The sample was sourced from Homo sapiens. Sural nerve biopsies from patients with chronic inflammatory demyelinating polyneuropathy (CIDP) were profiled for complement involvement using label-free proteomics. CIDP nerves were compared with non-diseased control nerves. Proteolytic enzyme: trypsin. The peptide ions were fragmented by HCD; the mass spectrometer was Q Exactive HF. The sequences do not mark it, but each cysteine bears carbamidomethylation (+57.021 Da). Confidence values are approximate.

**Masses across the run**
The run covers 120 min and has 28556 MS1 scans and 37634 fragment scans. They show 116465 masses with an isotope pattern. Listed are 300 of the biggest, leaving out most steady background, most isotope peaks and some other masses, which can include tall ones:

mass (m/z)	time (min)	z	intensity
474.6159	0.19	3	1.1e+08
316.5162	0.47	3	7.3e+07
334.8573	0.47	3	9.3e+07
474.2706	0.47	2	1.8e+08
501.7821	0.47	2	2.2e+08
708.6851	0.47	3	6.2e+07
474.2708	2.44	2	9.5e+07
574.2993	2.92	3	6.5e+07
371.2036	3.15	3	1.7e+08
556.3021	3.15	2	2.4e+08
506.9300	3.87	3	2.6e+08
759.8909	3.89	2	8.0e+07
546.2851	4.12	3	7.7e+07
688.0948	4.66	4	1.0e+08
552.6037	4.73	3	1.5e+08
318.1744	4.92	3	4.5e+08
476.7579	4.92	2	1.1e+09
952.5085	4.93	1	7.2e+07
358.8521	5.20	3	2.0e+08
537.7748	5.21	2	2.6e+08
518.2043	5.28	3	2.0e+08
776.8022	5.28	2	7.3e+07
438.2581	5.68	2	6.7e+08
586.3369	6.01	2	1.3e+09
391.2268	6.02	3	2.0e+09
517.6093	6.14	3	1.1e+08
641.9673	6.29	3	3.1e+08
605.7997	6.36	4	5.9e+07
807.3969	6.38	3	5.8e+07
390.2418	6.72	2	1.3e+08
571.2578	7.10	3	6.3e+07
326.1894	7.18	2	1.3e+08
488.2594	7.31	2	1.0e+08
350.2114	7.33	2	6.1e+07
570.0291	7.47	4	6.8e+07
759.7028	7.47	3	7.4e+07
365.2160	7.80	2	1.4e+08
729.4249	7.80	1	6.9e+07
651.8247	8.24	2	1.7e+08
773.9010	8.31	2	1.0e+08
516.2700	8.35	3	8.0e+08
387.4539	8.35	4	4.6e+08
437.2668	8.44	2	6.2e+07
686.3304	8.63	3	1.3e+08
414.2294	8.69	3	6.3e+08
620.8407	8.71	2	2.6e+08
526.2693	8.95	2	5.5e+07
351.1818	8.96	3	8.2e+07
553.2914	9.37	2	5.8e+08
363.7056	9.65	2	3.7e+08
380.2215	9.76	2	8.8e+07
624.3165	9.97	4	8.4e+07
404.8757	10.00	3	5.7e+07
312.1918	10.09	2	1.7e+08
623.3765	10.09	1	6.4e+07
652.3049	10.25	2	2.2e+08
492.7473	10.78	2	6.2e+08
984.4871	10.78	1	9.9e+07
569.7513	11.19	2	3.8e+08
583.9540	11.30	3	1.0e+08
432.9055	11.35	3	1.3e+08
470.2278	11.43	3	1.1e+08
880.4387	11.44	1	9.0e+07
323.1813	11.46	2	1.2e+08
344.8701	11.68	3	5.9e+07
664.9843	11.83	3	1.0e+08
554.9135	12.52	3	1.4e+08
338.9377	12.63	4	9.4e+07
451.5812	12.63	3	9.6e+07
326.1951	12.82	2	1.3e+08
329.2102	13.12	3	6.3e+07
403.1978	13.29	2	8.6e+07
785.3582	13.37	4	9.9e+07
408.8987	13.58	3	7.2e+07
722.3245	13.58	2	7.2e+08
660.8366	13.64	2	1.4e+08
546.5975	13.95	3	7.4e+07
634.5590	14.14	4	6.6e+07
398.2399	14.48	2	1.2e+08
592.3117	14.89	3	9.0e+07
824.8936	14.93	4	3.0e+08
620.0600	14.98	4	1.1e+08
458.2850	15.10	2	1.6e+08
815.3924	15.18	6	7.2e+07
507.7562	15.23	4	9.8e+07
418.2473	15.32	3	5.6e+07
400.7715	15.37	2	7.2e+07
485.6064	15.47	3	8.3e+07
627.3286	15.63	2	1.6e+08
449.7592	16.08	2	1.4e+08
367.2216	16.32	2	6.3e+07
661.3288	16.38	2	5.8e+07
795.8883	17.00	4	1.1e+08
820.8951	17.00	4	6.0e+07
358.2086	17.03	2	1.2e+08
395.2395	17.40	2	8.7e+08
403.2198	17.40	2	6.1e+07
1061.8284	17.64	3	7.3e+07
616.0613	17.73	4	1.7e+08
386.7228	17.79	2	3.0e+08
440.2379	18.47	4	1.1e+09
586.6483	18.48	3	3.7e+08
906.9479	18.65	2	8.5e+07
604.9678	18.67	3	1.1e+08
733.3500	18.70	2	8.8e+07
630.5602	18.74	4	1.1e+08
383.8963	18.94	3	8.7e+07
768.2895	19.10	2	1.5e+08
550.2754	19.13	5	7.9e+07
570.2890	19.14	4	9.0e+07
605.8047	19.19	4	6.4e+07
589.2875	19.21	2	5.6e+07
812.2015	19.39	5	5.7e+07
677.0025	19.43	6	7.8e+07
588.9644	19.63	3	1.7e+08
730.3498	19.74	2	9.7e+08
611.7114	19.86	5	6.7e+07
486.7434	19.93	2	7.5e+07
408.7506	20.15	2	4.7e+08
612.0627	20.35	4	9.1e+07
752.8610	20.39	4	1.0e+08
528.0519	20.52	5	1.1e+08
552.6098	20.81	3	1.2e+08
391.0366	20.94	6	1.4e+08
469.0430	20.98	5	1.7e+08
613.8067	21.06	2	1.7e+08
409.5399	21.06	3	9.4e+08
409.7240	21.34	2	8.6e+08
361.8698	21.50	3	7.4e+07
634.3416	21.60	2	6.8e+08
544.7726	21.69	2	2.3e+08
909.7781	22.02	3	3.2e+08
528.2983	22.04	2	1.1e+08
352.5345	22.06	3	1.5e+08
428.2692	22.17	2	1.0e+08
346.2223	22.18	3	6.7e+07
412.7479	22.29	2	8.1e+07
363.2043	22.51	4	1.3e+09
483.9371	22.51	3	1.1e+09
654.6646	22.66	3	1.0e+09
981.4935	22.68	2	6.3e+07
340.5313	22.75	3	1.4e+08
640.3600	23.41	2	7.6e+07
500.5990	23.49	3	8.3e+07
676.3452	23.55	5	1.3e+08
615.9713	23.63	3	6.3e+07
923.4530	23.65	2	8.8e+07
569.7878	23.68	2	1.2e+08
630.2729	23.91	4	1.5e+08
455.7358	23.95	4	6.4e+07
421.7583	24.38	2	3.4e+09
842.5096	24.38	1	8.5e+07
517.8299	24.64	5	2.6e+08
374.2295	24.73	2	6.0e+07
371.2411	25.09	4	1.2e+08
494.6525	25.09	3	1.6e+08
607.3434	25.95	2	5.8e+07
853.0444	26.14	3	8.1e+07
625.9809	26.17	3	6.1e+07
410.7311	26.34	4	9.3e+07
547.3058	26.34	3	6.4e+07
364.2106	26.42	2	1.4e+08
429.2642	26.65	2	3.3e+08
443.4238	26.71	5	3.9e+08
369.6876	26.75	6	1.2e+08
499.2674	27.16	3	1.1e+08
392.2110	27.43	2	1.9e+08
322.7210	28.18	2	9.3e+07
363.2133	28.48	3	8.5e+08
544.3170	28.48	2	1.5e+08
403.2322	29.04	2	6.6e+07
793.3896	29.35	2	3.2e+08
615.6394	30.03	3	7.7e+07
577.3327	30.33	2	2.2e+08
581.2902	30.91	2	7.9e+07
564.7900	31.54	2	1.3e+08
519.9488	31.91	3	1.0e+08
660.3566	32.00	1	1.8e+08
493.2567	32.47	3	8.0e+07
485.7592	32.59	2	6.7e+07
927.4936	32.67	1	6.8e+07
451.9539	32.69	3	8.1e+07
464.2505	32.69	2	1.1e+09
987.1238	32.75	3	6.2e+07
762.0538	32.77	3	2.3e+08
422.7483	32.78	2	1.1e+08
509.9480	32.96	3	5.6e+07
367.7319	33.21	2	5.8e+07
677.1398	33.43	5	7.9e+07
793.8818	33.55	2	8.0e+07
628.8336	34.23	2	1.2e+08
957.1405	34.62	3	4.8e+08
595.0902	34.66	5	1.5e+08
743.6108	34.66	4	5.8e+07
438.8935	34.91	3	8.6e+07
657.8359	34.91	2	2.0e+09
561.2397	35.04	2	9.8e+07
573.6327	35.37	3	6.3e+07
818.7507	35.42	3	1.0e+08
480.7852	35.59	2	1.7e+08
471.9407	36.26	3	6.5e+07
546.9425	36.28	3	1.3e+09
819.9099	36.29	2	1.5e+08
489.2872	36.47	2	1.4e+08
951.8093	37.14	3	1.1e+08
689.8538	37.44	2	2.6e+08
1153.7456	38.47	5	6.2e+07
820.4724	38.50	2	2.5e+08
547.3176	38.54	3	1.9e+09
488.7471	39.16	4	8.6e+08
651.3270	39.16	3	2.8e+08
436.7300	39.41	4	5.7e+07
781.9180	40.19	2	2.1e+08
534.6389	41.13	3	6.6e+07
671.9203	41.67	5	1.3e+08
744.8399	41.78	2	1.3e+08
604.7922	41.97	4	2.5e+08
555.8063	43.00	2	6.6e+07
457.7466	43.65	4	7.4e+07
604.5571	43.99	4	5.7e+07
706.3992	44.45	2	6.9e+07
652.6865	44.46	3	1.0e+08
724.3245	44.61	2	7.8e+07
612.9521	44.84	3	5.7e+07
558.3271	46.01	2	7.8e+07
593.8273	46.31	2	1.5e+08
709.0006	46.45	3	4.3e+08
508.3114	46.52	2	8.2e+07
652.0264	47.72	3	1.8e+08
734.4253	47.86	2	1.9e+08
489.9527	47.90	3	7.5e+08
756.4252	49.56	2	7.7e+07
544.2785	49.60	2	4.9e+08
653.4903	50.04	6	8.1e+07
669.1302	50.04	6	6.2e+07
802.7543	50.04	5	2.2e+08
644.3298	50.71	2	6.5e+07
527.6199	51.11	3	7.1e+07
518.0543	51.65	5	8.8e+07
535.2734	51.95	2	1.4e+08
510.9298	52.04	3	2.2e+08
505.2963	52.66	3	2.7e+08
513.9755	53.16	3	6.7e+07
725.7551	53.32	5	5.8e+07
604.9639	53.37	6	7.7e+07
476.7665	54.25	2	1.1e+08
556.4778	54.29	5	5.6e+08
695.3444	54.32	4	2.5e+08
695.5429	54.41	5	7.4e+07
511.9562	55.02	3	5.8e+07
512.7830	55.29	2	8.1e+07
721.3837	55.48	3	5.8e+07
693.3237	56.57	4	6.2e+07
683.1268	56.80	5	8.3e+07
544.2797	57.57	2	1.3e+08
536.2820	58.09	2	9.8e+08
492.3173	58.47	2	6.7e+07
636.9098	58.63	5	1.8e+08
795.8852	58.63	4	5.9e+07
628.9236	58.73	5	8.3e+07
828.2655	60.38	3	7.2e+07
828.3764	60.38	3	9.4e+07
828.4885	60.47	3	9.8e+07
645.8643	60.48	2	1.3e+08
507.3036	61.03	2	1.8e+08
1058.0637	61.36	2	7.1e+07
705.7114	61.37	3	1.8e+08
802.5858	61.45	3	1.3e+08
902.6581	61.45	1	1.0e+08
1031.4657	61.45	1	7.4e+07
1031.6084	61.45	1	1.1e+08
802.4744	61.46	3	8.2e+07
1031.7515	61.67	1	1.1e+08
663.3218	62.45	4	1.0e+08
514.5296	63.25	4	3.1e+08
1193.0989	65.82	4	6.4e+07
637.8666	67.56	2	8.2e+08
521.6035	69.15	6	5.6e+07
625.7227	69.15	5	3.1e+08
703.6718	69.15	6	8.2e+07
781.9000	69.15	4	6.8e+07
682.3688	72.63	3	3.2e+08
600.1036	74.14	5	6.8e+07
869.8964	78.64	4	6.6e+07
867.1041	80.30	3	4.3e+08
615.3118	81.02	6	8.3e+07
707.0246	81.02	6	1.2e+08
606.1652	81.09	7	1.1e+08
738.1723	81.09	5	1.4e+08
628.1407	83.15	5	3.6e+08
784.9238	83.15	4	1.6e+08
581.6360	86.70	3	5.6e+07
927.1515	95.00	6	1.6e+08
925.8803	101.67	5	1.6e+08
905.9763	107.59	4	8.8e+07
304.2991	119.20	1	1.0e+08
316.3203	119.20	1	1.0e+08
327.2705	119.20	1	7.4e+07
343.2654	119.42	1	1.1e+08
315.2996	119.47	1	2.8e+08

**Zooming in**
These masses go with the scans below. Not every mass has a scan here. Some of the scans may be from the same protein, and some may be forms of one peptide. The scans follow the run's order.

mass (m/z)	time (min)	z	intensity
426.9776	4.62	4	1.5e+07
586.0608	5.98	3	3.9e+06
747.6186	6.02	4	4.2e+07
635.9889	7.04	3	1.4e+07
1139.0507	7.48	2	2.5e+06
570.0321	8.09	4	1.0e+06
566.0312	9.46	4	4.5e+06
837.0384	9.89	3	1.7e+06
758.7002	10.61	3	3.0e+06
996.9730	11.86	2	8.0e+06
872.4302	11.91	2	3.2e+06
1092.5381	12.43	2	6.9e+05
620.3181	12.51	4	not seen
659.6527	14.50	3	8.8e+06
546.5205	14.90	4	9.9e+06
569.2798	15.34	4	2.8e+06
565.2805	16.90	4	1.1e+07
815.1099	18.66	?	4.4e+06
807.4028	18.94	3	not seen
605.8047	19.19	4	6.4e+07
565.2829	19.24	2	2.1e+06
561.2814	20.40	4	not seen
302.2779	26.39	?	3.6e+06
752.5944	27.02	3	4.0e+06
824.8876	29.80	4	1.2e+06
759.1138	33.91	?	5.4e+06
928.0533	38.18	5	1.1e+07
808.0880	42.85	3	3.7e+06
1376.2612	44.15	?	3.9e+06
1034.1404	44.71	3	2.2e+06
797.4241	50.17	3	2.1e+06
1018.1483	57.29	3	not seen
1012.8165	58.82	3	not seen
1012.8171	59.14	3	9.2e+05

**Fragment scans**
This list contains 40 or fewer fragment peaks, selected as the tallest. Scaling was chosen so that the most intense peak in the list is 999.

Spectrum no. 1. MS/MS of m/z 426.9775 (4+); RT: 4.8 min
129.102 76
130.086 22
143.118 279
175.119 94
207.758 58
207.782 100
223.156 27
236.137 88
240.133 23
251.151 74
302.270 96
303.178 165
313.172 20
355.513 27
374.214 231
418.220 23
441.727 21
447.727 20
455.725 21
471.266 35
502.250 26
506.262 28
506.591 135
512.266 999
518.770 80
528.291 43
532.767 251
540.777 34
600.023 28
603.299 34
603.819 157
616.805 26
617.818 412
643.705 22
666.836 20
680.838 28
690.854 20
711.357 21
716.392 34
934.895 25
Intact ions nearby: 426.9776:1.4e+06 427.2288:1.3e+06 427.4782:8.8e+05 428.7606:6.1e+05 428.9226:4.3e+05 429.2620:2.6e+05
Matched peaks: 143.118 (a2), 175.119 (y1), 236.137 (y5²⁺), 303.178 (y3), 313.172 (y7²⁺), 374.214 (y4), 471.266 (y5), 512.266 (y16³⁺), 528.291 (y6), 540.777 (b11²⁺), 617.818 (b13²⁺)
Best match: GLP(+15.99)GERGRP(+15.99)GAPGPAGAR
Probability: 20%
Next best: GLPGERGRP(+15.99)GAP(+15.99)GPAGAR (5%)

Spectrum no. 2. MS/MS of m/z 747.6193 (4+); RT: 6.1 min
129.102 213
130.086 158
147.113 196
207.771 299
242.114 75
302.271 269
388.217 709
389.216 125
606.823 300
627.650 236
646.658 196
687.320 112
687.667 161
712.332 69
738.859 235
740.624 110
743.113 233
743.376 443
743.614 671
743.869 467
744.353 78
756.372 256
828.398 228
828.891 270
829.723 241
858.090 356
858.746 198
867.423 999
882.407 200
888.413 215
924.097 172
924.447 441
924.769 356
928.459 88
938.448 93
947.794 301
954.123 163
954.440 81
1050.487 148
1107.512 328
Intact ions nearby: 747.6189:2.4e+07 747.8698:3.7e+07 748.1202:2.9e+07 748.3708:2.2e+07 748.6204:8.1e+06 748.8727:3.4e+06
Matched peaks: 129.102 (y1-H2O), 130.086 (y1-NH3), 147.113 (y1), 242.114 (internal P(+15.99)GA), 388.217 (y4), 606.823 (y13²⁺), 627.650 (y20³⁺), 646.658 (y21³⁺), 712.332 (b8), 738.859 (b17²⁺), 743.113 (parent-H2O⁴⁺), 756.372 (y16²⁺), 828.398 (y18²⁺), 829.723 (b28³⁺), 867.423 (b29³⁺), 882.407 (b10), 888.413 (b20²⁺), 924.097 (b31³⁺), 928.459 (y10), 947.794 (b32³⁺), 1050.487 (b12), 1107.512 (b13)
Best match: GPAGERGSP(+15.99)GPAGPKGSP(+15.99)GEAGRP(+15.99)GEAGLP(+15.99)GAK
Probability: 40%

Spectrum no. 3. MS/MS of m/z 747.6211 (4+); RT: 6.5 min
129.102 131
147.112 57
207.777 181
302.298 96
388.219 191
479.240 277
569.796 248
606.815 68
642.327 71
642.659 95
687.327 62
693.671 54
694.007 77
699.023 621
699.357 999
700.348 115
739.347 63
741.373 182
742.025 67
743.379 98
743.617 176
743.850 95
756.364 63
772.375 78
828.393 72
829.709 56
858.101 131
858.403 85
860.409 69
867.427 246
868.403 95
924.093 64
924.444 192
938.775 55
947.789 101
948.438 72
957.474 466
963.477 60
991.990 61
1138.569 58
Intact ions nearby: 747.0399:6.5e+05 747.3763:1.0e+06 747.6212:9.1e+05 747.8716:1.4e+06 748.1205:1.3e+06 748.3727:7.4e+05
Matched peaks: 129.102 (y1-H2O), 147.112 (y1), 388.219 (y4), 606.815 (y13²⁺), 687.327 (b23³⁺), 741.373 (y8-NH3), 756.364 (y16²⁺), 828.393 (y18²⁺), 829.709 (b28³⁺), 867.427 (b29³⁺), 924.093 (b31³⁺), 947.789 (b32³⁺), 1138.569 (y25²⁺)
Best match: GPAGERGSP(+15.99)GPAGPKGSP(+15.99)GEAGRP(+15.99)GEAGLP(+15.99)GAK
Probability: 30%

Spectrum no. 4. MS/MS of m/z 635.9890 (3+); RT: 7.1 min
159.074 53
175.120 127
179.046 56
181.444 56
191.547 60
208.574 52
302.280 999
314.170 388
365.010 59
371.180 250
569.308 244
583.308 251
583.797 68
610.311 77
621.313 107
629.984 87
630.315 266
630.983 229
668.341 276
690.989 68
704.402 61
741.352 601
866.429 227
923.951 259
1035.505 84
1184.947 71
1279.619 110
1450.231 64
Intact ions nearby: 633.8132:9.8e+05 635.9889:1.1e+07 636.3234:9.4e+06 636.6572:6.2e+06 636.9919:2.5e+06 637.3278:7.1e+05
Matched peaks: 175.120 (y1), 314.170 (b6²⁺), 371.180 (y7²⁺), 583.308 (b12²⁺), 583.797 (y12²⁺), 610.311 (b6-NH3), 629.984 (parent-H2O³⁺), 630.315 (parent-NH3³⁺), 668.341 (b14²⁺), 741.352 (y7), 866.429 (b18²⁺), 1035.505 (b11-NH3), 1279.619 (y13)
Best match: RGARGEP(+15.99)GPTGLP(+15.99)GPP(+15.99)GER
Probability: 35%

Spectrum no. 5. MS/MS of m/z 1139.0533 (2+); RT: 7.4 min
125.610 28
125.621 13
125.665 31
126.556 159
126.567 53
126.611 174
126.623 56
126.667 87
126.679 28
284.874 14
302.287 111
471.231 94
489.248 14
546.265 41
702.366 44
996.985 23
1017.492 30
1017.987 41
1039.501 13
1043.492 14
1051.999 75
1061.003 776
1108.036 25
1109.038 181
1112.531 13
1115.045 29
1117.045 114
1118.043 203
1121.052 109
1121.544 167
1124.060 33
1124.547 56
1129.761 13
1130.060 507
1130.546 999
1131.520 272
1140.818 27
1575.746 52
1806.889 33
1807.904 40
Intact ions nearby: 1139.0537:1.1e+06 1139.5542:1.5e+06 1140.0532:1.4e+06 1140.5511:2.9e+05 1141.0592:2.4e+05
Matched peaks: 471.231 (b5), 489.248 (y5), 546.265 (y6), 702.366 (y7), 996.985 (y21²⁺), 1043.492 (b23-NH3²⁺), 1051.999 (b23²⁺), 1130.060 (parent-H2O²⁺), 1130.546 (parent-NH3²⁺), 1575.746 (b17), 1806.889 (y19), 1807.904 (y19 iso1)
Best match: GARGEP(+15.99)GPTGLP(+15.99)GPP(+15.99)GERGGP(+15.99)GSR
Probability: 25%

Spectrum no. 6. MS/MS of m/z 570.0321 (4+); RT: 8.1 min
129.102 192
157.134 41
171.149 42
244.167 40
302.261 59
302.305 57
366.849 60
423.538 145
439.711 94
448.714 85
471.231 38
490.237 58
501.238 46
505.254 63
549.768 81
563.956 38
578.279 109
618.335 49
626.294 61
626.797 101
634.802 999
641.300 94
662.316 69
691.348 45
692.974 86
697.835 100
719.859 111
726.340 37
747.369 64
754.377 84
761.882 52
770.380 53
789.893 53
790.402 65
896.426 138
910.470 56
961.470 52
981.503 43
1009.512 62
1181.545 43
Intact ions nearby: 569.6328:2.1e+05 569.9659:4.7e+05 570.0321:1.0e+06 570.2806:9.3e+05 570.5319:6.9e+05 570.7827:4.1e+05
Matched peaks: 366.849 (y11³⁺), 423.538 (y13³⁺), 439.711 (b10-H2O²⁺), 448.714 (b10²⁺), 471.231 (b5), 501.238 (y10²⁺), 505.254 (b11²⁺), 549.768 (y11²⁺), 578.279 (y12²⁺), 626.294 (y13-NH3²⁺), 634.802 (y13²⁺), 641.300 (b7), 691.348 (y14²⁺), 719.859 (y15²⁺), 770.380 (y16²⁺), 896.426 (b10), 1009.512 (b11)
Best match: GARGEP(+15.99)GPTGLP(+15.99)GPP(+15.99)GERGGP(+15.99)GSR
Probability: 35%

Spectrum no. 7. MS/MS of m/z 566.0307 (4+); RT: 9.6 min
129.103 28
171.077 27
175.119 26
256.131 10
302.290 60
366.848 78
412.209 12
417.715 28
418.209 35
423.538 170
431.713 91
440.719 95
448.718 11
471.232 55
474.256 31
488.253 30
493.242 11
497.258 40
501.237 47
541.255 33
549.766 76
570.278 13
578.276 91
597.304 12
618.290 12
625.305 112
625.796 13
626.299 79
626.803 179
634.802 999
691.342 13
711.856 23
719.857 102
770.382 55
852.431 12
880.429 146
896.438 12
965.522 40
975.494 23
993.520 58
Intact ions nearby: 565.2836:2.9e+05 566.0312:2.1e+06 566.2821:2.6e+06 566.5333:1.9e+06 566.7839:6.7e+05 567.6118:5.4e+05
Matched peaks: 171.077 (internal P(+15.99)G), 175.119 (y1), 256.131 (internal GPT), 366.848 (y11³⁺), 412.209 (b9²⁺), 423.538 (y13³⁺), 431.713 (b10-H2O²⁺), 440.719 (b10²⁺), 471.232 (b5), 488.253 (b11-H2O²⁺), 497.258 (b11²⁺), 501.237 (y10²⁺), 541.255 (y11-NH3²⁺), 549.766 (y11²⁺), 578.276 (y12²⁺), 625.305 (b7), 625.796 (y13-H2O²⁺), 626.299 (y13-NH3²⁺), 634.802 (y13²⁺), 691.342 (y14²⁺), 719.857 (y15²⁺), 770.382 (y16²⁺), 852.431 (a10), 880.429 (b10), 965.522 (a11), 975.494 (b11-H2O), 993.520 (b11)
Best match: GARGEPGPTGLP(+15.99)GPP(+15.99)GERGGP(+15.99)GSR
Probability: 35%

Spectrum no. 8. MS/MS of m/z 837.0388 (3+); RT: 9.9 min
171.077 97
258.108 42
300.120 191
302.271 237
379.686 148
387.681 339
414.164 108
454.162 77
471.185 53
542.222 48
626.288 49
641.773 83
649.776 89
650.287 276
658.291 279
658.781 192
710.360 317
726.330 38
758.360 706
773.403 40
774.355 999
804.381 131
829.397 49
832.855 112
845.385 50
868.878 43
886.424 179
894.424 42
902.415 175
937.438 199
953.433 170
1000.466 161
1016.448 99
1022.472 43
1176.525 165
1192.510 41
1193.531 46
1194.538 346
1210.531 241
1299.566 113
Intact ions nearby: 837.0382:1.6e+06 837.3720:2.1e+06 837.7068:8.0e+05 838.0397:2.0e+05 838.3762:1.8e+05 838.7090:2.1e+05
Matched peaks: 258.108 (internal P(+15.99)GS), 300.120 (internal GEP(+15.99)), 379.686 (y7²⁺), 414.164 (b5), 471.185 (internal P(+15.99)GENG), 542.222 (b7), 641.773 (y13-NH3²⁺), 650.287 (y13²⁺), 758.360 (y7), 829.397 (y8), 886.424 (y9), 953.433 (b11), 1000.466 (y10), 1016.448 (b23-H2O²⁺), 1192.510 (b14-H2O), 1210.531 (b14), 1299.566 (y13)
Best match: GDAGP(+15.99)AGPKGEP(+15.99)GSP(+15.99)GENGAP(+15.99)GQMGPR
Probability: 15%
Next best: GDAGP(+15.99)AGPKGEP(+15.99)GSPGENGAP(+15.99)GQM(+15.99)GPR (10%)

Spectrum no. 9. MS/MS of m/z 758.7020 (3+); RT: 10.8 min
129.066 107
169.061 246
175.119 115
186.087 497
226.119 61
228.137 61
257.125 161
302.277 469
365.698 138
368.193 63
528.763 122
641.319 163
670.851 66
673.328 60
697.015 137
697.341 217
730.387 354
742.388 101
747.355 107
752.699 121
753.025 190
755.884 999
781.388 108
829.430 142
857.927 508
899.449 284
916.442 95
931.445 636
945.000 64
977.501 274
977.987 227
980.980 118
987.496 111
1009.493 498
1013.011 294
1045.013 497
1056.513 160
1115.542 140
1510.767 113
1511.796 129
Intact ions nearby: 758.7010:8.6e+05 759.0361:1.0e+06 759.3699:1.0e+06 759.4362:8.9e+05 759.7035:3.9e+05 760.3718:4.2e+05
Matched peaks: 129.066 (internal AG), 169.061 (b2-NH3), 175.119 (y1), 186.087 (b2), 257.125 (b3), 365.698 (y7²⁺), 670.851 (y14²⁺), 673.328 (y21³⁺), 697.015 (y22³⁺), 730.387 (y7), 752.699 (parent-H2O³⁺), 753.025 (parent-NH3³⁺), 755.884 (y16²⁺), 829.430 (y17²⁺), 857.927 (y18²⁺), 899.449 (y19-CH4SO²⁺), 916.442 (y9), 931.445 (y19²⁺), 977.501 (y21-CH4SO²⁺), 980.980 (y20²⁺), 987.496 (y10), 1009.493 (y21²⁺), 1013.011 (y22-CH4SO²⁺), 1045.013 (y22²⁺), 1115.542 (y12), 1510.767 (y16)
Best match: GQAGVM(+15.99)GFP(+15.99)GPKGAAGEP(+15.99)GKAGER
Probability: 75%

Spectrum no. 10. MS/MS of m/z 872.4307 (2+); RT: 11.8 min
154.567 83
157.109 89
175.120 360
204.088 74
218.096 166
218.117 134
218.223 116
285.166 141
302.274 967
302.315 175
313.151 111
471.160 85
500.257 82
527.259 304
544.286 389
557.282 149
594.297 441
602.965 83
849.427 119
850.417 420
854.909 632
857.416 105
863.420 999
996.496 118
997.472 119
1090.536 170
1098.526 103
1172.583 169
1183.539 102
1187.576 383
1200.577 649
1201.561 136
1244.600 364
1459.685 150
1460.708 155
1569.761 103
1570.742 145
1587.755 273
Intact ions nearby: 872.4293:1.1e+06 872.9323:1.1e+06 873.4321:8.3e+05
Matched peaks: 157.109 (y1-H2O), 175.120 (y1), 285.166 (b3), 313.151 (internal SAGP), 500.257 (b6), 527.259 (b13²⁺), 544.286 (y6), 557.282 (b7), 594.297 (y13²⁺), 849.427 (y9), 863.420 (parent-H2O²⁺), 996.496 (b12), 1090.536 (y12), 1172.583 (a14), 1183.539 (b14-NH3), 1187.576 (y13), 1200.577 (b14), 1244.600 (y14), 1459.685 (y17), 1569.761 (b19)
Best match: GARGSAGPP(+15.99)GATGFP(+15.99)GAAGR
Probability: 35%

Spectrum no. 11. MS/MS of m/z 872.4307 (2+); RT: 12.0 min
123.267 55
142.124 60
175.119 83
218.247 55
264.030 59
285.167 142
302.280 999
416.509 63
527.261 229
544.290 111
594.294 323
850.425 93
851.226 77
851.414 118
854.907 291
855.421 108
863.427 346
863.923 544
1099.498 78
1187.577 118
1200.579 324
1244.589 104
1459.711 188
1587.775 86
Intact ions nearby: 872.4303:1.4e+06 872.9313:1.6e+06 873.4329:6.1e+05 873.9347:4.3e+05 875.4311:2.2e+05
Matched peaks: 175.119 (y1), 285.167 (b3), 527.261 (b13²⁺), 544.290 (y6), 594.294 (y13²⁺), 863.427 (parent-H2O²⁺), 863.923 (parent-NH3²⁺), 1187.577 (y13), 1200.579 (b14), 1244.589 (y14), 1459.711 (y17)
Best match: GARGSAGPP(+15.99)GATGFP(+15.99)GAAGR
Probability: 35%

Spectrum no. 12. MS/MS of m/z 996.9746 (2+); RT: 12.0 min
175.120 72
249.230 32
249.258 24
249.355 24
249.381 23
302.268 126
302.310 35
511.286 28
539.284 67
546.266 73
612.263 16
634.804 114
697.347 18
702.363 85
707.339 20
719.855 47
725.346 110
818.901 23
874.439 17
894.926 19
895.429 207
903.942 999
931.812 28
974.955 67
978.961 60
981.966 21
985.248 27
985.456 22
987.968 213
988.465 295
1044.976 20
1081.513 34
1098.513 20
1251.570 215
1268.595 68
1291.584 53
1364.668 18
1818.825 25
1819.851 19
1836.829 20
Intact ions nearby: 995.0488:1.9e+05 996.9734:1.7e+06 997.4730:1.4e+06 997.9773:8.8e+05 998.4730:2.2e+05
Matched peaks: 175.120 (y1), 539.284 (internal P(+15.99)GPTGL), 546.266 (y6), 612.263 (b7), 634.804 (y13²⁺), 697.347 (a8), 702.363 (y7), 707.339 (b8-H2O), 719.855 (y15²⁺), 725.346 (b8), 818.901 (y17²⁺), 894.926 (y19-H2O²⁺), 895.429 (b10), 903.942 (y19²⁺), 987.968 (parent-H2O²⁺), 988.465 (parent-NH3²⁺), 1081.513 (y11-NH3), 1251.570 (y13-NH3), 1268.595 (y13), 1291.584 (b14), 1364.668 (y14-NH3), 1818.825 (b20)
Best match: GEP(+15.99)GPTGLP(+15.99)GPP(+15.99)GERGGP(+15.99)GSR
Probability: 35%

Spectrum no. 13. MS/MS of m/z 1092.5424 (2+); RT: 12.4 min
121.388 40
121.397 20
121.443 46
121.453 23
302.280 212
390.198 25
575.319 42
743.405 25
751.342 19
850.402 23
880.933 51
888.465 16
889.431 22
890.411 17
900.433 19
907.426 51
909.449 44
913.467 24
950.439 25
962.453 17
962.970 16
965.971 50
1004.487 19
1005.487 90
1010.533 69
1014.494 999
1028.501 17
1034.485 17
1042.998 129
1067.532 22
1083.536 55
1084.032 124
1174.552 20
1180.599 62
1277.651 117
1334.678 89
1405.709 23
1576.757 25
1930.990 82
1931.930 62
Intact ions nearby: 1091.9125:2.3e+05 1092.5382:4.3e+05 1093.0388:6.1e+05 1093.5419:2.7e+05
Matched peaks: 390.198 (y4), 575.319 (y6), 743.405 (y8), 850.402 (b10), 880.933 (y20²⁺), 889.431 (b11-H2O), 890.411 (b11-NH3), 900.433 (y21-H2O²⁺), 907.426 (b11), 909.449 (y21²⁺), 913.467 (y10), 962.453 (b22²⁺), 965.971 (y22²⁺), 1004.487 (b12), 1005.487 (y23-H2O²⁺), 1010.533 (y11), 1014.494 (y23²⁺), 1034.485 (y24-NH3²⁺), 1042.998 (y24²⁺), 1067.532 (y12), 1083.536 (parent-H2O²⁺), 1084.032 (parent-NH3²⁺), 1174.552 (b14), 1180.599 (y13), 1277.651 (y14), 1334.678 (y15), 1405.709 (y16), 1576.757 (y18)
Best match: VGPP(+15.99)GPSGNAGPP(+15.99)GPP(+15.99)GPAGKEGGK
Probability: 75%

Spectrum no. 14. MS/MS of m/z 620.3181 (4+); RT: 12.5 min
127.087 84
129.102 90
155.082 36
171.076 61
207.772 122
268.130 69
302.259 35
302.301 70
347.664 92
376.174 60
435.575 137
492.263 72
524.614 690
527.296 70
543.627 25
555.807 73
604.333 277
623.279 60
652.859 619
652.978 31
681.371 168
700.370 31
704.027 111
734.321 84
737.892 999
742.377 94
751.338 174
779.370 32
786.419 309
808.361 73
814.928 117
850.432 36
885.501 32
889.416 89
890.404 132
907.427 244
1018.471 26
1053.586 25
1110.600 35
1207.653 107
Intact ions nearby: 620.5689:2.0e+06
Matched peaks: 127.087 (internal GP-CO), 129.102 (a2), 155.082 (internal GP), 171.076 (internal P(+15.99)G), 268.130 (internal GPP(+15.99)), 435.575 (y14³⁺), 492.263 (y16³⁺), 524.614 (y17³⁺), 527.296 (y11²⁺), 543.627 (y18³⁺), 555.807 (y12²⁺), 604.333 (y13²⁺), 652.859 (y14²⁺), 681.371 (y15²⁺), 700.370 (y7), 737.892 (y16²⁺), 742.377 (y25³⁺), 779.370 (b9), 786.419 (y17²⁺), 814.928 (y18²⁺), 885.501 (y9), 889.416 (b11-H2O), 890.404 (b11-NH3), 907.427 (b11), 1053.586 (y11), 1110.600 (y12), 1207.653 (y13)
Best match: VGPP(+15.99)GPSGNAGPP(+15.99)GPPGPAGKEGGKGPR
Probability: 35%

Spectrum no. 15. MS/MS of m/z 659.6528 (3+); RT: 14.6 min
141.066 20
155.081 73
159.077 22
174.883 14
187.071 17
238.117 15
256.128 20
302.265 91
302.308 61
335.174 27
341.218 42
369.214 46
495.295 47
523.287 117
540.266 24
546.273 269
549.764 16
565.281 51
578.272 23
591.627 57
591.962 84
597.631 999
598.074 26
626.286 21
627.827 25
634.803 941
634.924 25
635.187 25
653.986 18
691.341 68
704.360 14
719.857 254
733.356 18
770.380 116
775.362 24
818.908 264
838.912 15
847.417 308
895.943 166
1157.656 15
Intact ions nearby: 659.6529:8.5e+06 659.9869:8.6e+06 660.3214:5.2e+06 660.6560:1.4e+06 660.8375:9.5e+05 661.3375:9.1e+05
Matched peaks: 155.081 (internal PG), 159.077 (a2), 187.071 (b2), 256.128 (a3), 369.214 (internal PTGL), 523.287 (internal PGPTGL), 549.764 (y11²⁺), 565.281 (y18³⁺), 597.631 (y19³⁺), 626.286 (y13-NH3²⁺), 634.803 (y13²⁺), 691.341 (y14²⁺), 719.857 (y15²⁺), 770.380 (y16²⁺), 818.908 (y17²⁺), 838.912 (y18-NH3²⁺), 847.417 (y18²⁺), 895.943 (y19²⁺)
Best match: GEPGPTGLP(+15.99)GPP(+15.99)GERGGP(+15.99)GSR
Probability: 70%

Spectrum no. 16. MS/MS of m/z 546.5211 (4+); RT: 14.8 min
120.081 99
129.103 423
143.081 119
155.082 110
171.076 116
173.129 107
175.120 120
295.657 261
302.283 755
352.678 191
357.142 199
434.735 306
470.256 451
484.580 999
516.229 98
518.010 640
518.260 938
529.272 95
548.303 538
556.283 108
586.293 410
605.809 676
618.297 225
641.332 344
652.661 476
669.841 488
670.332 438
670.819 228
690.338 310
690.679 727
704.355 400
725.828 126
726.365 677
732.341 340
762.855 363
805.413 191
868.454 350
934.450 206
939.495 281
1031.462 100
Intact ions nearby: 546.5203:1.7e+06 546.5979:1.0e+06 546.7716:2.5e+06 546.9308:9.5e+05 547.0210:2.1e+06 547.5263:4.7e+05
Matched peaks: 120.081 (imm. F), 143.081 (internal GP(+15.99)-CO), 155.082 (internal GP), 171.076 (internal GP(+15.99)), 175.120 (y1), 357.142 (internal P(+15.99)GAD), 434.735 (y9²⁺), 470.256 (y10²⁺), 484.580 (y16³⁺), 518.010 (y22⁴⁺), 518.260 (y22⁴⁺ iso1), 529.272 (y5), 548.303 (y12²⁺), 586.293 (y6), 605.809 (y13²⁺), 618.297 (internal P(+15.99)GSRGF), 641.332 (y14²⁺), 652.661 (y21³⁺), 669.841 (y15²⁺), 670.332 (b23³⁺), 690.338 (y22³⁺), 726.365 (y16²⁺), 732.341 (b8), 868.454 (y9), 939.495 (y10)
Best match: GGP(+15.99)GSRGFP(+15.99)GADGVAGPKGPAGER
Probability: 80%

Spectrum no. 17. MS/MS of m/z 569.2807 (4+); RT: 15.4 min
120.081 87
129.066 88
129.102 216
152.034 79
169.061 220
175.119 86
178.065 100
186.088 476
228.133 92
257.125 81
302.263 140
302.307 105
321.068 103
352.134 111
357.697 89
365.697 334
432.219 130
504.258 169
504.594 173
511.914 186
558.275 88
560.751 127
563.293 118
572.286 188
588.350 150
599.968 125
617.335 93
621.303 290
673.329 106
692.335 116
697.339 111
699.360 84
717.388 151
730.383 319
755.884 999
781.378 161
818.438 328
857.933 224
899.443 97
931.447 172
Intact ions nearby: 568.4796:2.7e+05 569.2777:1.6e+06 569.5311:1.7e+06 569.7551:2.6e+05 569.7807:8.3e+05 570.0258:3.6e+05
Matched peaks: 120.081 (imm. F), 129.066 (internal AG), 169.061 (b2-NH3), 175.119 (y1), 186.088 (b2), 228.133 (internal AGV), 257.125 (b3), 352.134 (internal M(+15.99)GF), 365.697 (y7²⁺), 432.219 (y4), 504.258 (y16³⁺), 504.594 (y16³⁺ iso1), 558.275 (y12²⁺), 572.286 (y18³⁺), 617.335 (y6), 621.303 (y19³⁺), 673.329 (y21³⁺), 699.360 (y15²⁺), 730.383 (y7), 755.884 (y16²⁺), 857.933 (y18²⁺), 899.443 (y19-CH4SO²⁺), 931.447 (y19²⁺)
Best match: GQAGVM(+15.99)GFP(+15.99)GPKGAAGEP(+15.99)GKAGER
Probability: 40%

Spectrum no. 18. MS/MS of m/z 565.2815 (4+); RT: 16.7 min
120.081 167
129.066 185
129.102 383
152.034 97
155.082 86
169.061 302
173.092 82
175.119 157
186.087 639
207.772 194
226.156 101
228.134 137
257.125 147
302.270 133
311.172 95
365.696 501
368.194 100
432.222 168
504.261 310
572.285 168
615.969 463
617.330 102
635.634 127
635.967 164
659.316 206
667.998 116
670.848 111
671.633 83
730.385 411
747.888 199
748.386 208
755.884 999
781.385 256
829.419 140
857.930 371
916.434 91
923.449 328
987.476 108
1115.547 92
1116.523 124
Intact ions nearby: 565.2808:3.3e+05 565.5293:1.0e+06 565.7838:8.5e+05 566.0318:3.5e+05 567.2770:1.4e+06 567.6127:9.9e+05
Matched peaks: 120.081 (imm. F), 129.066 (internal AG), 155.082 (internal GP), 169.061 (b2-NH3), 175.119 (y1), 186.087 (b2), 226.156 (internal PK), 228.134 (internal AGV), 257.125 (b3), 365.696 (y7²⁺), 432.222 (y4), 504.261 (y16³⁺), 572.285 (b12²⁺), 615.969 (y19³⁺), 667.998 (y21³⁺), 670.848 (y14²⁺), 730.385 (y7), 755.884 (y16²⁺), 829.419 (y17²⁺), 857.930 (y18²⁺), 923.449 (y19²⁺), 1115.547 (y12)
Best match: GQAGVMGFP(+15.99)GPKGAAGEP(+15.99)GKAGER
Probability: 70%

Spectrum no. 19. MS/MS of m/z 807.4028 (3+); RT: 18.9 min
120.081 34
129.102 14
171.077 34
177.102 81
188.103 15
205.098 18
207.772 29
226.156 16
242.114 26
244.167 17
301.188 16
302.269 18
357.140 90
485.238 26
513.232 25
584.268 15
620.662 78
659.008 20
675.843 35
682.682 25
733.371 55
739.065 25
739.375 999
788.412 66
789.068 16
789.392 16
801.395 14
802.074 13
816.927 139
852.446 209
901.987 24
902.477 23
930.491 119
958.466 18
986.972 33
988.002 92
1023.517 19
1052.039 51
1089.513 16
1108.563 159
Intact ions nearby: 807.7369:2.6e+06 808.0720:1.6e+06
Matched peaks: 120.081 (imm. F), 129.102 (y1-H2O), 177.102 (a2), 205.098 (b2), 226.156 (y2-H2O), 242.114 (internal P(+15.99)GA), 244.167 (y2), 301.188 (y3), 357.140 (internal P(+15.99)GAD), 513.232 (internal P(+15.99)GADGV), 675.843 (y15²⁺), 739.375 (y25³⁺), 788.412 (y17²⁺), 801.395 (parent-H2O³⁺), 816.927 (y18²⁺), 852.446 (y19²⁺), 901.987 (y20²⁺), 930.491 (y21²⁺), 988.002 (y22²⁺), 1023.517 (y23²⁺), 1052.039 (y24²⁺), 1108.563 (y25²⁺)
Best match: GFP(+15.99)GADGVAGPKGPAGERGSP(+15.99)GPAGPK
Probability: 35%

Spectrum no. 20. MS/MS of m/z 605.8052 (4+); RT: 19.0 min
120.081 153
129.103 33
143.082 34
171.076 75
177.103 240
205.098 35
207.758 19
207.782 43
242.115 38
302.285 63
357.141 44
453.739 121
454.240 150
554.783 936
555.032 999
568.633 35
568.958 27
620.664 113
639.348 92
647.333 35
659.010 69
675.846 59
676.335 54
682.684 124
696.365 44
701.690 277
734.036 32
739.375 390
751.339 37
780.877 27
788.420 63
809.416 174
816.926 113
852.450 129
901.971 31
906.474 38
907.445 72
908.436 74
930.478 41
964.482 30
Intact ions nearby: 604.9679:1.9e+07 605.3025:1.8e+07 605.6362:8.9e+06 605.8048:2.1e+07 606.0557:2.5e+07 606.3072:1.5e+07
Matched peaks: 120.081 (imm. F), 129.103 (y1-H2O), 143.082 (internal P(+15.99)G-CO), 171.076 (internal P(+15.99)G), 177.103 (a2), 205.098 (b2), 242.115 (internal P(+15.99)GA), 357.141 (internal P(+15.99)GAD), 554.783 (y12-NH3²⁺), 568.633 (y19³⁺), 620.664 (y21³⁺), 639.348 (y7), 647.333 (y14²⁺), 659.010 (y22³⁺), 675.846 (y15²⁺), 682.684 (y23³⁺), 701.690 (y24³⁺), 739.375 (y25³⁺), 788.420 (y17²⁺), 816.926 (y18²⁺), 852.450 (y19²⁺), 901.971 (y20²⁺), 930.478 (y21²⁺)
Best match: GFP(+15.99)GADGVAGPKGPAGERGSP(+15.99)GPAGPK
Probability: 35%

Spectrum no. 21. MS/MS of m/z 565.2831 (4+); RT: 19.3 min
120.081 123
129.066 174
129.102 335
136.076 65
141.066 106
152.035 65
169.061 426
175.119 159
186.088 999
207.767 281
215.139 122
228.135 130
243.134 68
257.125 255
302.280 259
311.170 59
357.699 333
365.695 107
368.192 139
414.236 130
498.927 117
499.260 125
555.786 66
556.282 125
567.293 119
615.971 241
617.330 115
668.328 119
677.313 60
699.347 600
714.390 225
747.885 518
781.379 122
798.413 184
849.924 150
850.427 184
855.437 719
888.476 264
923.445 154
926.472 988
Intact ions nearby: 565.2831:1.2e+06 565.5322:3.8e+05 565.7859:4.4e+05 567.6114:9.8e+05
Matched peaks: 120.081 (imm. F), 129.066 (internal AG), 169.061 (b2-NH3), 175.119 (y1), 186.088 (b2), 228.135 (internal AGV), 257.125 (b3), 357.699 (y7²⁺), 498.927 (y16³⁺), 499.260 (y16³⁺ iso1), 615.971 (y19³⁺), 617.330 (y6), 699.347 (b16-H2O²⁺), 714.390 (y7), 747.885 (y16²⁺), 849.924 (y18²⁺), 850.427 (y18²⁺ iso1), 923.445 (y19²⁺)
Best match: GQAGVM(+15.99)GFP(+15.99)GPKGAAGEPGKAGER
Probability: 30%
Next best: GQAGVM(+15.99)GFPGP(+15.99)KGAAGEPGKAGER (5%)

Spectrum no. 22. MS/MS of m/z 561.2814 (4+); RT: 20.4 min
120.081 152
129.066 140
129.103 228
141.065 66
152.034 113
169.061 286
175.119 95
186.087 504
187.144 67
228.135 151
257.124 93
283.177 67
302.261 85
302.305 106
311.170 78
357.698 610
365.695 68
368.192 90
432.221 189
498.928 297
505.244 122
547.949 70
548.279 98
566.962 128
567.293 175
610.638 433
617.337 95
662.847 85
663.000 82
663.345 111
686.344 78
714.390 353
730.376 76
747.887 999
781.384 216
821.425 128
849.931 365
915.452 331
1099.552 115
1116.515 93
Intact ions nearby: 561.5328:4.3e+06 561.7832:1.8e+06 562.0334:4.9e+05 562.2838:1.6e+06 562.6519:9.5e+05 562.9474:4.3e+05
Matched peaks: 120.081 (imm. F), 129.066 (internal AG), 169.061 (b2-NH3), 175.119 (y1), 186.087 (b2), 228.135 (internal AGV), 257.124 (b3), 283.177 (internal GPK), 357.698 (y7²⁺), 432.221 (y4), 498.928 (y16³⁺), 547.949 (y17³⁺), 548.279 (y17³⁺ iso1), 566.962 (y18³⁺), 567.293 (y18³⁺ iso1), 610.638 (y19³⁺), 617.337 (y6), 662.847 (y14²⁺), 663.345 (y14²⁺ iso1), 686.344 (y22³⁺), 714.390 (y7), 747.887 (y16²⁺), 821.425 (y17²⁺), 849.931 (y18²⁺), 915.452 (y19²⁺), 1099.552 (y12)
Best match: GQAGVMGFP(+15.99)GPKGAAGEPGKAGER
Probability: 95%

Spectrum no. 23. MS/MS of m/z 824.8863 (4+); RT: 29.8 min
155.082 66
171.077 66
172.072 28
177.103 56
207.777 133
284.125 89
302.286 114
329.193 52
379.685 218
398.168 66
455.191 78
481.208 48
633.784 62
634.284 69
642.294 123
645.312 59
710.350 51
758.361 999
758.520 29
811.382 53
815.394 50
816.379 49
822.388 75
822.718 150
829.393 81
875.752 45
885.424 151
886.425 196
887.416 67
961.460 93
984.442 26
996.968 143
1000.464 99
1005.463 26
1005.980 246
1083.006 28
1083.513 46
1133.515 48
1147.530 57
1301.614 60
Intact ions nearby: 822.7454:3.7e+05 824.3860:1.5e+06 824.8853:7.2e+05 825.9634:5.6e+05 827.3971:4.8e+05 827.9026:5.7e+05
Matched peaks: 155.082 (internal GP), 171.077 (internal P(+15.99)G), 172.072 (internal NG), 177.103 (a2), 284.125 (internal GEP), 329.193 (y3), 379.685 (y7²⁺), 398.168 (internal PGEN), 455.191 (internal PGENG), 633.784 (y13-NH3²⁺), 634.284 (b7), 642.294 (y13²⁺), 645.312 (y6), 758.361 (y7), 815.394 (b9-H2O), 816.379 (b9-NH3), 822.388 (b28³⁺), 822.718 (b28³⁺ iso1), 829.393 (y8), 885.424 (b20²⁺), 886.425 (y9), 887.416 (y29³⁺), 996.968 (y21²⁺), 1000.464 (y10), 1005.463 (b11), 1005.980 (b23²⁺), 1083.006 (b25²⁺), 1083.513 (b25²⁺ iso1), 1133.515 (b13), 1147.530 (b26²⁺), 1301.614 (b15)
Best match: GFSGLDGAKGDAGPAGPKGEPGSPGENGAP(+15.99)GQMGPR selected as M+3
Probability: 90%

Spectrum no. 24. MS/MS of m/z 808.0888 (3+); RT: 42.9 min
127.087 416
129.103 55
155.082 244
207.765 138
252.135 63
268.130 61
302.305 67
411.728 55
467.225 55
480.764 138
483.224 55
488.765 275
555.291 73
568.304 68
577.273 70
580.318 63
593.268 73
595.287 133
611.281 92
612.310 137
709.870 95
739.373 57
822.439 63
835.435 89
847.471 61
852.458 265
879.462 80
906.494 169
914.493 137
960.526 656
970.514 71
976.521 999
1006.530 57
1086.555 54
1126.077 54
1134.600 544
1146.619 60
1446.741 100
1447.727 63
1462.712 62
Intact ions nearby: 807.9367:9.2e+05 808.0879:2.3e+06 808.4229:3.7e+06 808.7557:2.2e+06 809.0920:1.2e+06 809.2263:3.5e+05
Matched peaks: 127.087 (a2), 155.082 (b2), 252.135 (b3), 268.130 (internal P(+15.99)GP), 411.728 (y8²⁺), 467.225 (b6), 488.765 (y10²⁺), 555.291 (y5), 577.273 (b8-H2O), 595.287 (b8), 612.310 (y6), 822.439 (y8), 879.462 (y9), 914.493 (y19²⁺), 976.521 (y10), 1126.077 (y25-NH3²⁺), 1134.600 (y25²⁺), 1146.619 (y12), 1446.741 (b17)
Best match: GPPGSAGAPGKDGLNGLPGPIGP(+15.99)P(+15.99)GPR
Probability: 20%
Next best: GPPGSAGAPGKDGLNGLPGPIGPP(+15.99)GP(+15.99)R (20%)

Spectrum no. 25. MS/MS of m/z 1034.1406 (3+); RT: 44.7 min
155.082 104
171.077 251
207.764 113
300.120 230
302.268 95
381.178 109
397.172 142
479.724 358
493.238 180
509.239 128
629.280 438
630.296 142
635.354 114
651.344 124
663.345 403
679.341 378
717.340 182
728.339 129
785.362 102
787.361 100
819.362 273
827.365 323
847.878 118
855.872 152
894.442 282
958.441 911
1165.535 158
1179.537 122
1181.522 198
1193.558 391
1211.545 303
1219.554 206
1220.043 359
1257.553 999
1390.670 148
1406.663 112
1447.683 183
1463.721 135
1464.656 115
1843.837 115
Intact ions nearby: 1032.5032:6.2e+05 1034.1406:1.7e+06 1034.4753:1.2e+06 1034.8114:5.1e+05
Matched peaks: 155.082 (internal GP), 171.077 (internal P(+15.99)G), 300.120 (internal P(+15.99)GE), 397.172 (internal PP(+15.99)GE), 479.724 (y10²⁺), 493.238 (internal P(+15.99)GPPGA), 629.280 (y13²⁺), 630.296 (y6), 635.354 (a8), 663.345 (b8), 717.340 (y7), 827.365 (y17²⁺), 855.872 (y18²⁺), 958.441 (y10), 1219.554 (y25²⁺), 1257.553 (y13), 1390.670 (b15), 1447.683 (b16), 1843.837 (b20)
Best match: GLP(+15.99)GPPGAP(+15.99)GPQGFQGPP(+15.99)GEP(+15.99)GEP(+15.99)GASGP(+15.99)MGPR
Probability: 20%
Next best: GLP(+15.99)GPP(+15.99)GAP(+15.99)GPQGFQGPPGEP(+15.99)GEP(+15.99)GASGP(+15.99)MGPR (10%)

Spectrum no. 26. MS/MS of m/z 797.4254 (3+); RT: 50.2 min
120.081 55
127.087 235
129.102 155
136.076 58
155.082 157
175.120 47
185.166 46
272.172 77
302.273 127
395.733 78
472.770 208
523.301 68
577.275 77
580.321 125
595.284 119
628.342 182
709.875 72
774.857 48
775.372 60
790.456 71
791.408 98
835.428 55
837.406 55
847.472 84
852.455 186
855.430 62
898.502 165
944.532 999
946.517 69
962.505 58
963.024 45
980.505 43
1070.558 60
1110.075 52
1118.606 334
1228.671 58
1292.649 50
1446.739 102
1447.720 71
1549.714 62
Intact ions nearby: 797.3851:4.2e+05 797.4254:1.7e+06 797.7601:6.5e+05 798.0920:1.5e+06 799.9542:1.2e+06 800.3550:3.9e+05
Matched peaks: 127.087 (a2), 155.082 (b2), 175.120 (y1), 272.172 (y2), 395.733 (y8²⁺), 472.770 (y10²⁺), 523.301 (y5), 577.275 (b8-H2O), 580.321 (y6), 595.284 (b8), 790.456 (y8), 847.472 (y9), 898.502 (y19²⁺), 944.532 (y10), 1110.075 (y25-NH3²⁺), 1118.606 (y25²⁺), 1228.671 (y13), 1446.739 (b17)
Best match: GPPGSAGAPGKDGLNGLPGPIGPPGPR
Probability: 90%

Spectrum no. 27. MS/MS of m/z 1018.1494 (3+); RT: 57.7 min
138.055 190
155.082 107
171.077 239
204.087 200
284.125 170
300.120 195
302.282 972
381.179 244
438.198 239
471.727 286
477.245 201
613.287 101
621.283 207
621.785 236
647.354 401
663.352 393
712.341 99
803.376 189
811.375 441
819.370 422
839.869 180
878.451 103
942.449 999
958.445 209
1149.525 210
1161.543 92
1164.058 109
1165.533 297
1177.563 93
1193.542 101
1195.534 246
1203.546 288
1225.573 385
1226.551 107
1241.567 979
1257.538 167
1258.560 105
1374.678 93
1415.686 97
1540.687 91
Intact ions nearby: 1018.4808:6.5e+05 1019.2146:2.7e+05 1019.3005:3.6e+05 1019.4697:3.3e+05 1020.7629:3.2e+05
Matched peaks: 284.125 (internal PGE), 300.120 (internal GEP(+15.99)), 381.179 (internal PPGE), 471.727 (y10²⁺), 477.245 (internal PGPPGA), 621.283 (y13²⁺), 621.785 (y13²⁺ iso1), 647.354 (b8), 811.375 (y17²⁺), 839.869 (y18²⁺), 942.449 (y10), 1203.546 (y25²⁺), 1241.567 (y13), 1258.560 (y27-H2O²⁺), 1374.678 (b15)
Best match: GLPGPPGAP(+15.99)GPQGFQGPPGEP(+15.99)GEP(+15.99)GASGPMGPR
Probability: 20%
Next best: GLPGPPGAP(+15.99)GPQGFQGPPGEP(+15.99)GEPGASGPM(+15.99)GPR (5%)

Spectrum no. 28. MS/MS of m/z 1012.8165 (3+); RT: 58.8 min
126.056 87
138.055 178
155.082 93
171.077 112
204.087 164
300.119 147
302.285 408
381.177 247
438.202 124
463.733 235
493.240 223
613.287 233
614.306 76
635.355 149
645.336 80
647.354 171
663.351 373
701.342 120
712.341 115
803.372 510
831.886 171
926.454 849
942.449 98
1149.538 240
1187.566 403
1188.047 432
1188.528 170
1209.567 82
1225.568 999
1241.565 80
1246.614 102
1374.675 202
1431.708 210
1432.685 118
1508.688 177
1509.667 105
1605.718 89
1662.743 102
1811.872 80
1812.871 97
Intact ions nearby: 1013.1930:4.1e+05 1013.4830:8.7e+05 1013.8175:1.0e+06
Matched peaks: 155.082 (internal GP), 171.077 (internal P(+15.99)G), 300.119 (internal GEP(+15.99)), 381.177 (internal PPGE), 463.733 (y10²⁺), 493.240 (internal P(+15.99)GPPGA), 613.287 (y13²⁺), 614.306 (y6), 635.355 (a8), 645.336 (b8-H2O), 663.351 (b8), 701.342 (y7), 803.372 (y17²⁺), 831.886 (y18²⁺), 926.454 (y10), 1187.566 (y25²⁺), 1225.568 (y13), 1246.614 (b14), 1374.675 (b15), 1431.708 (b16), 1508.688 (y16), 1605.718 (y17), 1662.743 (y18), 1811.872 (b20), 1812.871 (b20 iso1)
Best match: GLP(+15.99)GPPGAPGPQGFQGPPGEP(+15.99)GEPGASGPMGPR
Probability: 20%
Next best: GLPGPP(+15.99)GAPGPQGFQGPPGEP(+15.99)GEPGASGPMGPR (20%)

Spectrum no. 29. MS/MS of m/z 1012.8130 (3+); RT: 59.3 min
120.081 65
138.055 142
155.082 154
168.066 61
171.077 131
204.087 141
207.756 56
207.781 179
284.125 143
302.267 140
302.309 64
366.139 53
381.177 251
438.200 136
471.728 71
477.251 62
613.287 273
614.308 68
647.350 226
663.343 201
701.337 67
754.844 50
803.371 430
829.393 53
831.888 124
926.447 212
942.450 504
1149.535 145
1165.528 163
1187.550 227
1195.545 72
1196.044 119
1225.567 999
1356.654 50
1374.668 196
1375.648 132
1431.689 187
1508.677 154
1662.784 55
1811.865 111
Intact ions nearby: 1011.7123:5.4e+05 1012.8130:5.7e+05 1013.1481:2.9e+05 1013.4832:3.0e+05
Matched peaks: 120.081 (imm. F), 155.082 (internal PG), 171.077 (internal P(+15.99)G), 284.125 (internal PGE), 381.177 (internal PPGE), 438.200 (internal PGEPG), 471.728 (y10²⁺), 613.287 (y13²⁺), 614.308 (y6), 647.350 (b8), 701.337 (y7), 754.844 (y16²⁺), 803.371 (y17²⁺), 829.393 (y9), 831.888 (y18²⁺), 942.450 (y10), 1195.545 (y25²⁺), 1196.044 (y25²⁺ iso1), 1225.567 (y13), 1356.654 (y29²⁺), 1374.668 (b15), 1431.689 (b16), 1508.677 (y16), 1662.784 (y18), 1811.865 (b20)
Best match: GLPGPPGAP(+15.99)GPQGFQGPPGEPGEP(+15.99)GASGPMGPR
Probability: 15%
Next best: GLP(+15.99)GPPGAPGPQGFQGPPGEPGEP(+15.99)GASGPMGPR (10%); GLPGPP(+15.99)GAPGPQGFQGPPGEPGEP(+15.99)GASGPMGPR (10%)

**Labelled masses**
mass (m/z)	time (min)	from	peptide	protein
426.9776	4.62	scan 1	GLP(+15.99)GERGRP(+15.99)GAPGPAGAR (only a guess)	COL1A1, if the peptide is right
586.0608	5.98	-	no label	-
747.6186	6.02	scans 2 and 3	GPAGERGSP(+15.99)GPAGPKGSP(+15.99)GEAGRP(+15.99)GEAGLP(+15.99)GAK (only a guess)	COL1A1, if the peptide is right
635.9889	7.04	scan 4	RGARGEP(+15.99)GPTGLP(+15.99)GPP(+15.99)GER (only a guess)	COL1A1, if the peptide is right
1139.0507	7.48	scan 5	GARGEP(+15.99)GPTGLP(+15.99)GPP(+15.99)GERGGP(+15.99)GSR (only a guess)	COL1A1, if the peptide is right
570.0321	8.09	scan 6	GARGEP(+15.99)GPTGLP(+15.99)GPP(+15.99)GERGGP(+15.99)GSR (only a guess)	COL1A1, if the peptide is right
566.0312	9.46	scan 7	GARGEPGPTGLP(+15.99)GPP(+15.99)GERGGP(+15.99)GSR (only a guess)	COL1A1, if the peptide is right
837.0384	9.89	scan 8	GDAGP(+15.99)AGPKGEP(+15.99)GSP(+15.99)GENGAP(+15.99)GQMGPR (only a guess)	COL1A1, if the peptide is right
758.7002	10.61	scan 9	GQAGVM(+15.99)GFP(+15.99)GPKGAAGEP(+15.99)GKAGER (uncertain)	COL1A1, if the peptide is right
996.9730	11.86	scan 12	GEP(+15.99)GPTGLP(+15.99)GPP(+15.99)GERGGP(+15.99)GSR (only a guess)	COL1A1, if the peptide is right
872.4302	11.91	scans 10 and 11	GARGSAGPP(+15.99)GATGFP(+15.99)GAAGR (only a guess)	COL1A1, if the peptide is right
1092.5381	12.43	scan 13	VGPP(+15.99)GPSGNAGPP(+15.99)GPP(+15.99)GPAGKEGGK (uncertain)	COL1A1, if the peptide is right
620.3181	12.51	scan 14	VGPP(+15.99)GPSGNAGPP(+15.99)GPPGPAGKEGGKGPR (only a guess)	COL1A1, if the peptide is right
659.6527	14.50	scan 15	GEPGPTGLP(+15.99)GPP(+15.99)GERGGP(+15.99)GSR (uncertain)	COL1A1, if the peptide is right
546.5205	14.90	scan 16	GGP(+15.99)GSRGFP(+15.99)GADGVAGPKGPAGER (uncertain)	COL1A1, if the peptide is right
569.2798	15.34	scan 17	GQAGVM(+15.99)GFP(+15.99)GPKGAAGEP(+15.99)GKAGER (only a guess)	COL1A1, if the peptide is right
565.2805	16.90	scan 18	GQAGVMGFP(+15.99)GPKGAAGEP(+15.99)GKAGER (uncertain)	COL1A1, if the peptide is right
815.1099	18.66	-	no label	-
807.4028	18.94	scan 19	GFP(+15.99)GADGVAGPKGPAGERGSP(+15.99)GPAGPK (only a guess)	COL1A1, if the peptide is right
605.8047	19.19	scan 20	GFP(+15.99)GADGVAGPKGPAGERGSP(+15.99)GPAGPK (only a guess)	COL1A1, if the peptide is right
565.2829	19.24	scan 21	GQAGVM(+15.99)GFP(+15.99)GPKGAAGEPGKAGER (only a guess)	COL1A1, if the peptide is right
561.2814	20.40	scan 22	GQAGVMGFP(+15.99)GPKGAAGEPGKAGER	COL1A1
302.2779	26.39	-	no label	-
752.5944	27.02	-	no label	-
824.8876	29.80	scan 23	GFSGLDGAKGDAGPAGPKGEPGSPGENGAP(+15.99)GQMGPR selected as M+3	COL1A1
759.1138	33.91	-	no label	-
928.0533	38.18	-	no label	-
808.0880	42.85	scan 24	GPPGSAGAPGKDGLNGLPGPIGP(+15.99)P(+15.99)GPR (only a guess)	COL1A1, if the peptide is right
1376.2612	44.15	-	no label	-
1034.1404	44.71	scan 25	GLP(+15.99)GPPGAP(+15.99)GPQGFQGPP(+15.99)GEP(+15.99)GEP(+15.99)GASGP(+15.99)MGPR (only a guess)	COL1A1, if the peptide is right
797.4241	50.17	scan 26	GPPGSAGAPGKDGLNGLPGPIGPPGPR	COL1A1
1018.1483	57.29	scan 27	GLPGPPGAP(+15.99)GPQGFQGPPGEP(+15.99)GEP(+15.99)GASGPMGPR (only a guess)	COL1A1, if the peptide is right
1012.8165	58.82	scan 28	GLP(+15.99)GPPGAPGPQGFQGPPGEP(+15.99)GEPGASGPMGPR (only a guess)	COL1A1, if the peptide is right
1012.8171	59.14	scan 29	GLPGPPGAP(+15.99)GPQGFQGPPGEPGEP(+15.99)GASGPMGPR (only a guess)	COL1A1, if the peptide is right

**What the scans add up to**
- Scans 22, 23 and 26: 3 peptides of Collagen alpha-1(I) chain (COL1A1, P02452). These scans cover residues 269-304, 575-598 and 1142-1168 of its 1464 residues. Scans 1, 2, 3, 4, 5, 6, 7, 8, 9, 10, 11, 12, 13, 14, 15, 16, 17, 18, 19, 20, 21, 24, 25, 27, 28 and 29 may belong here too.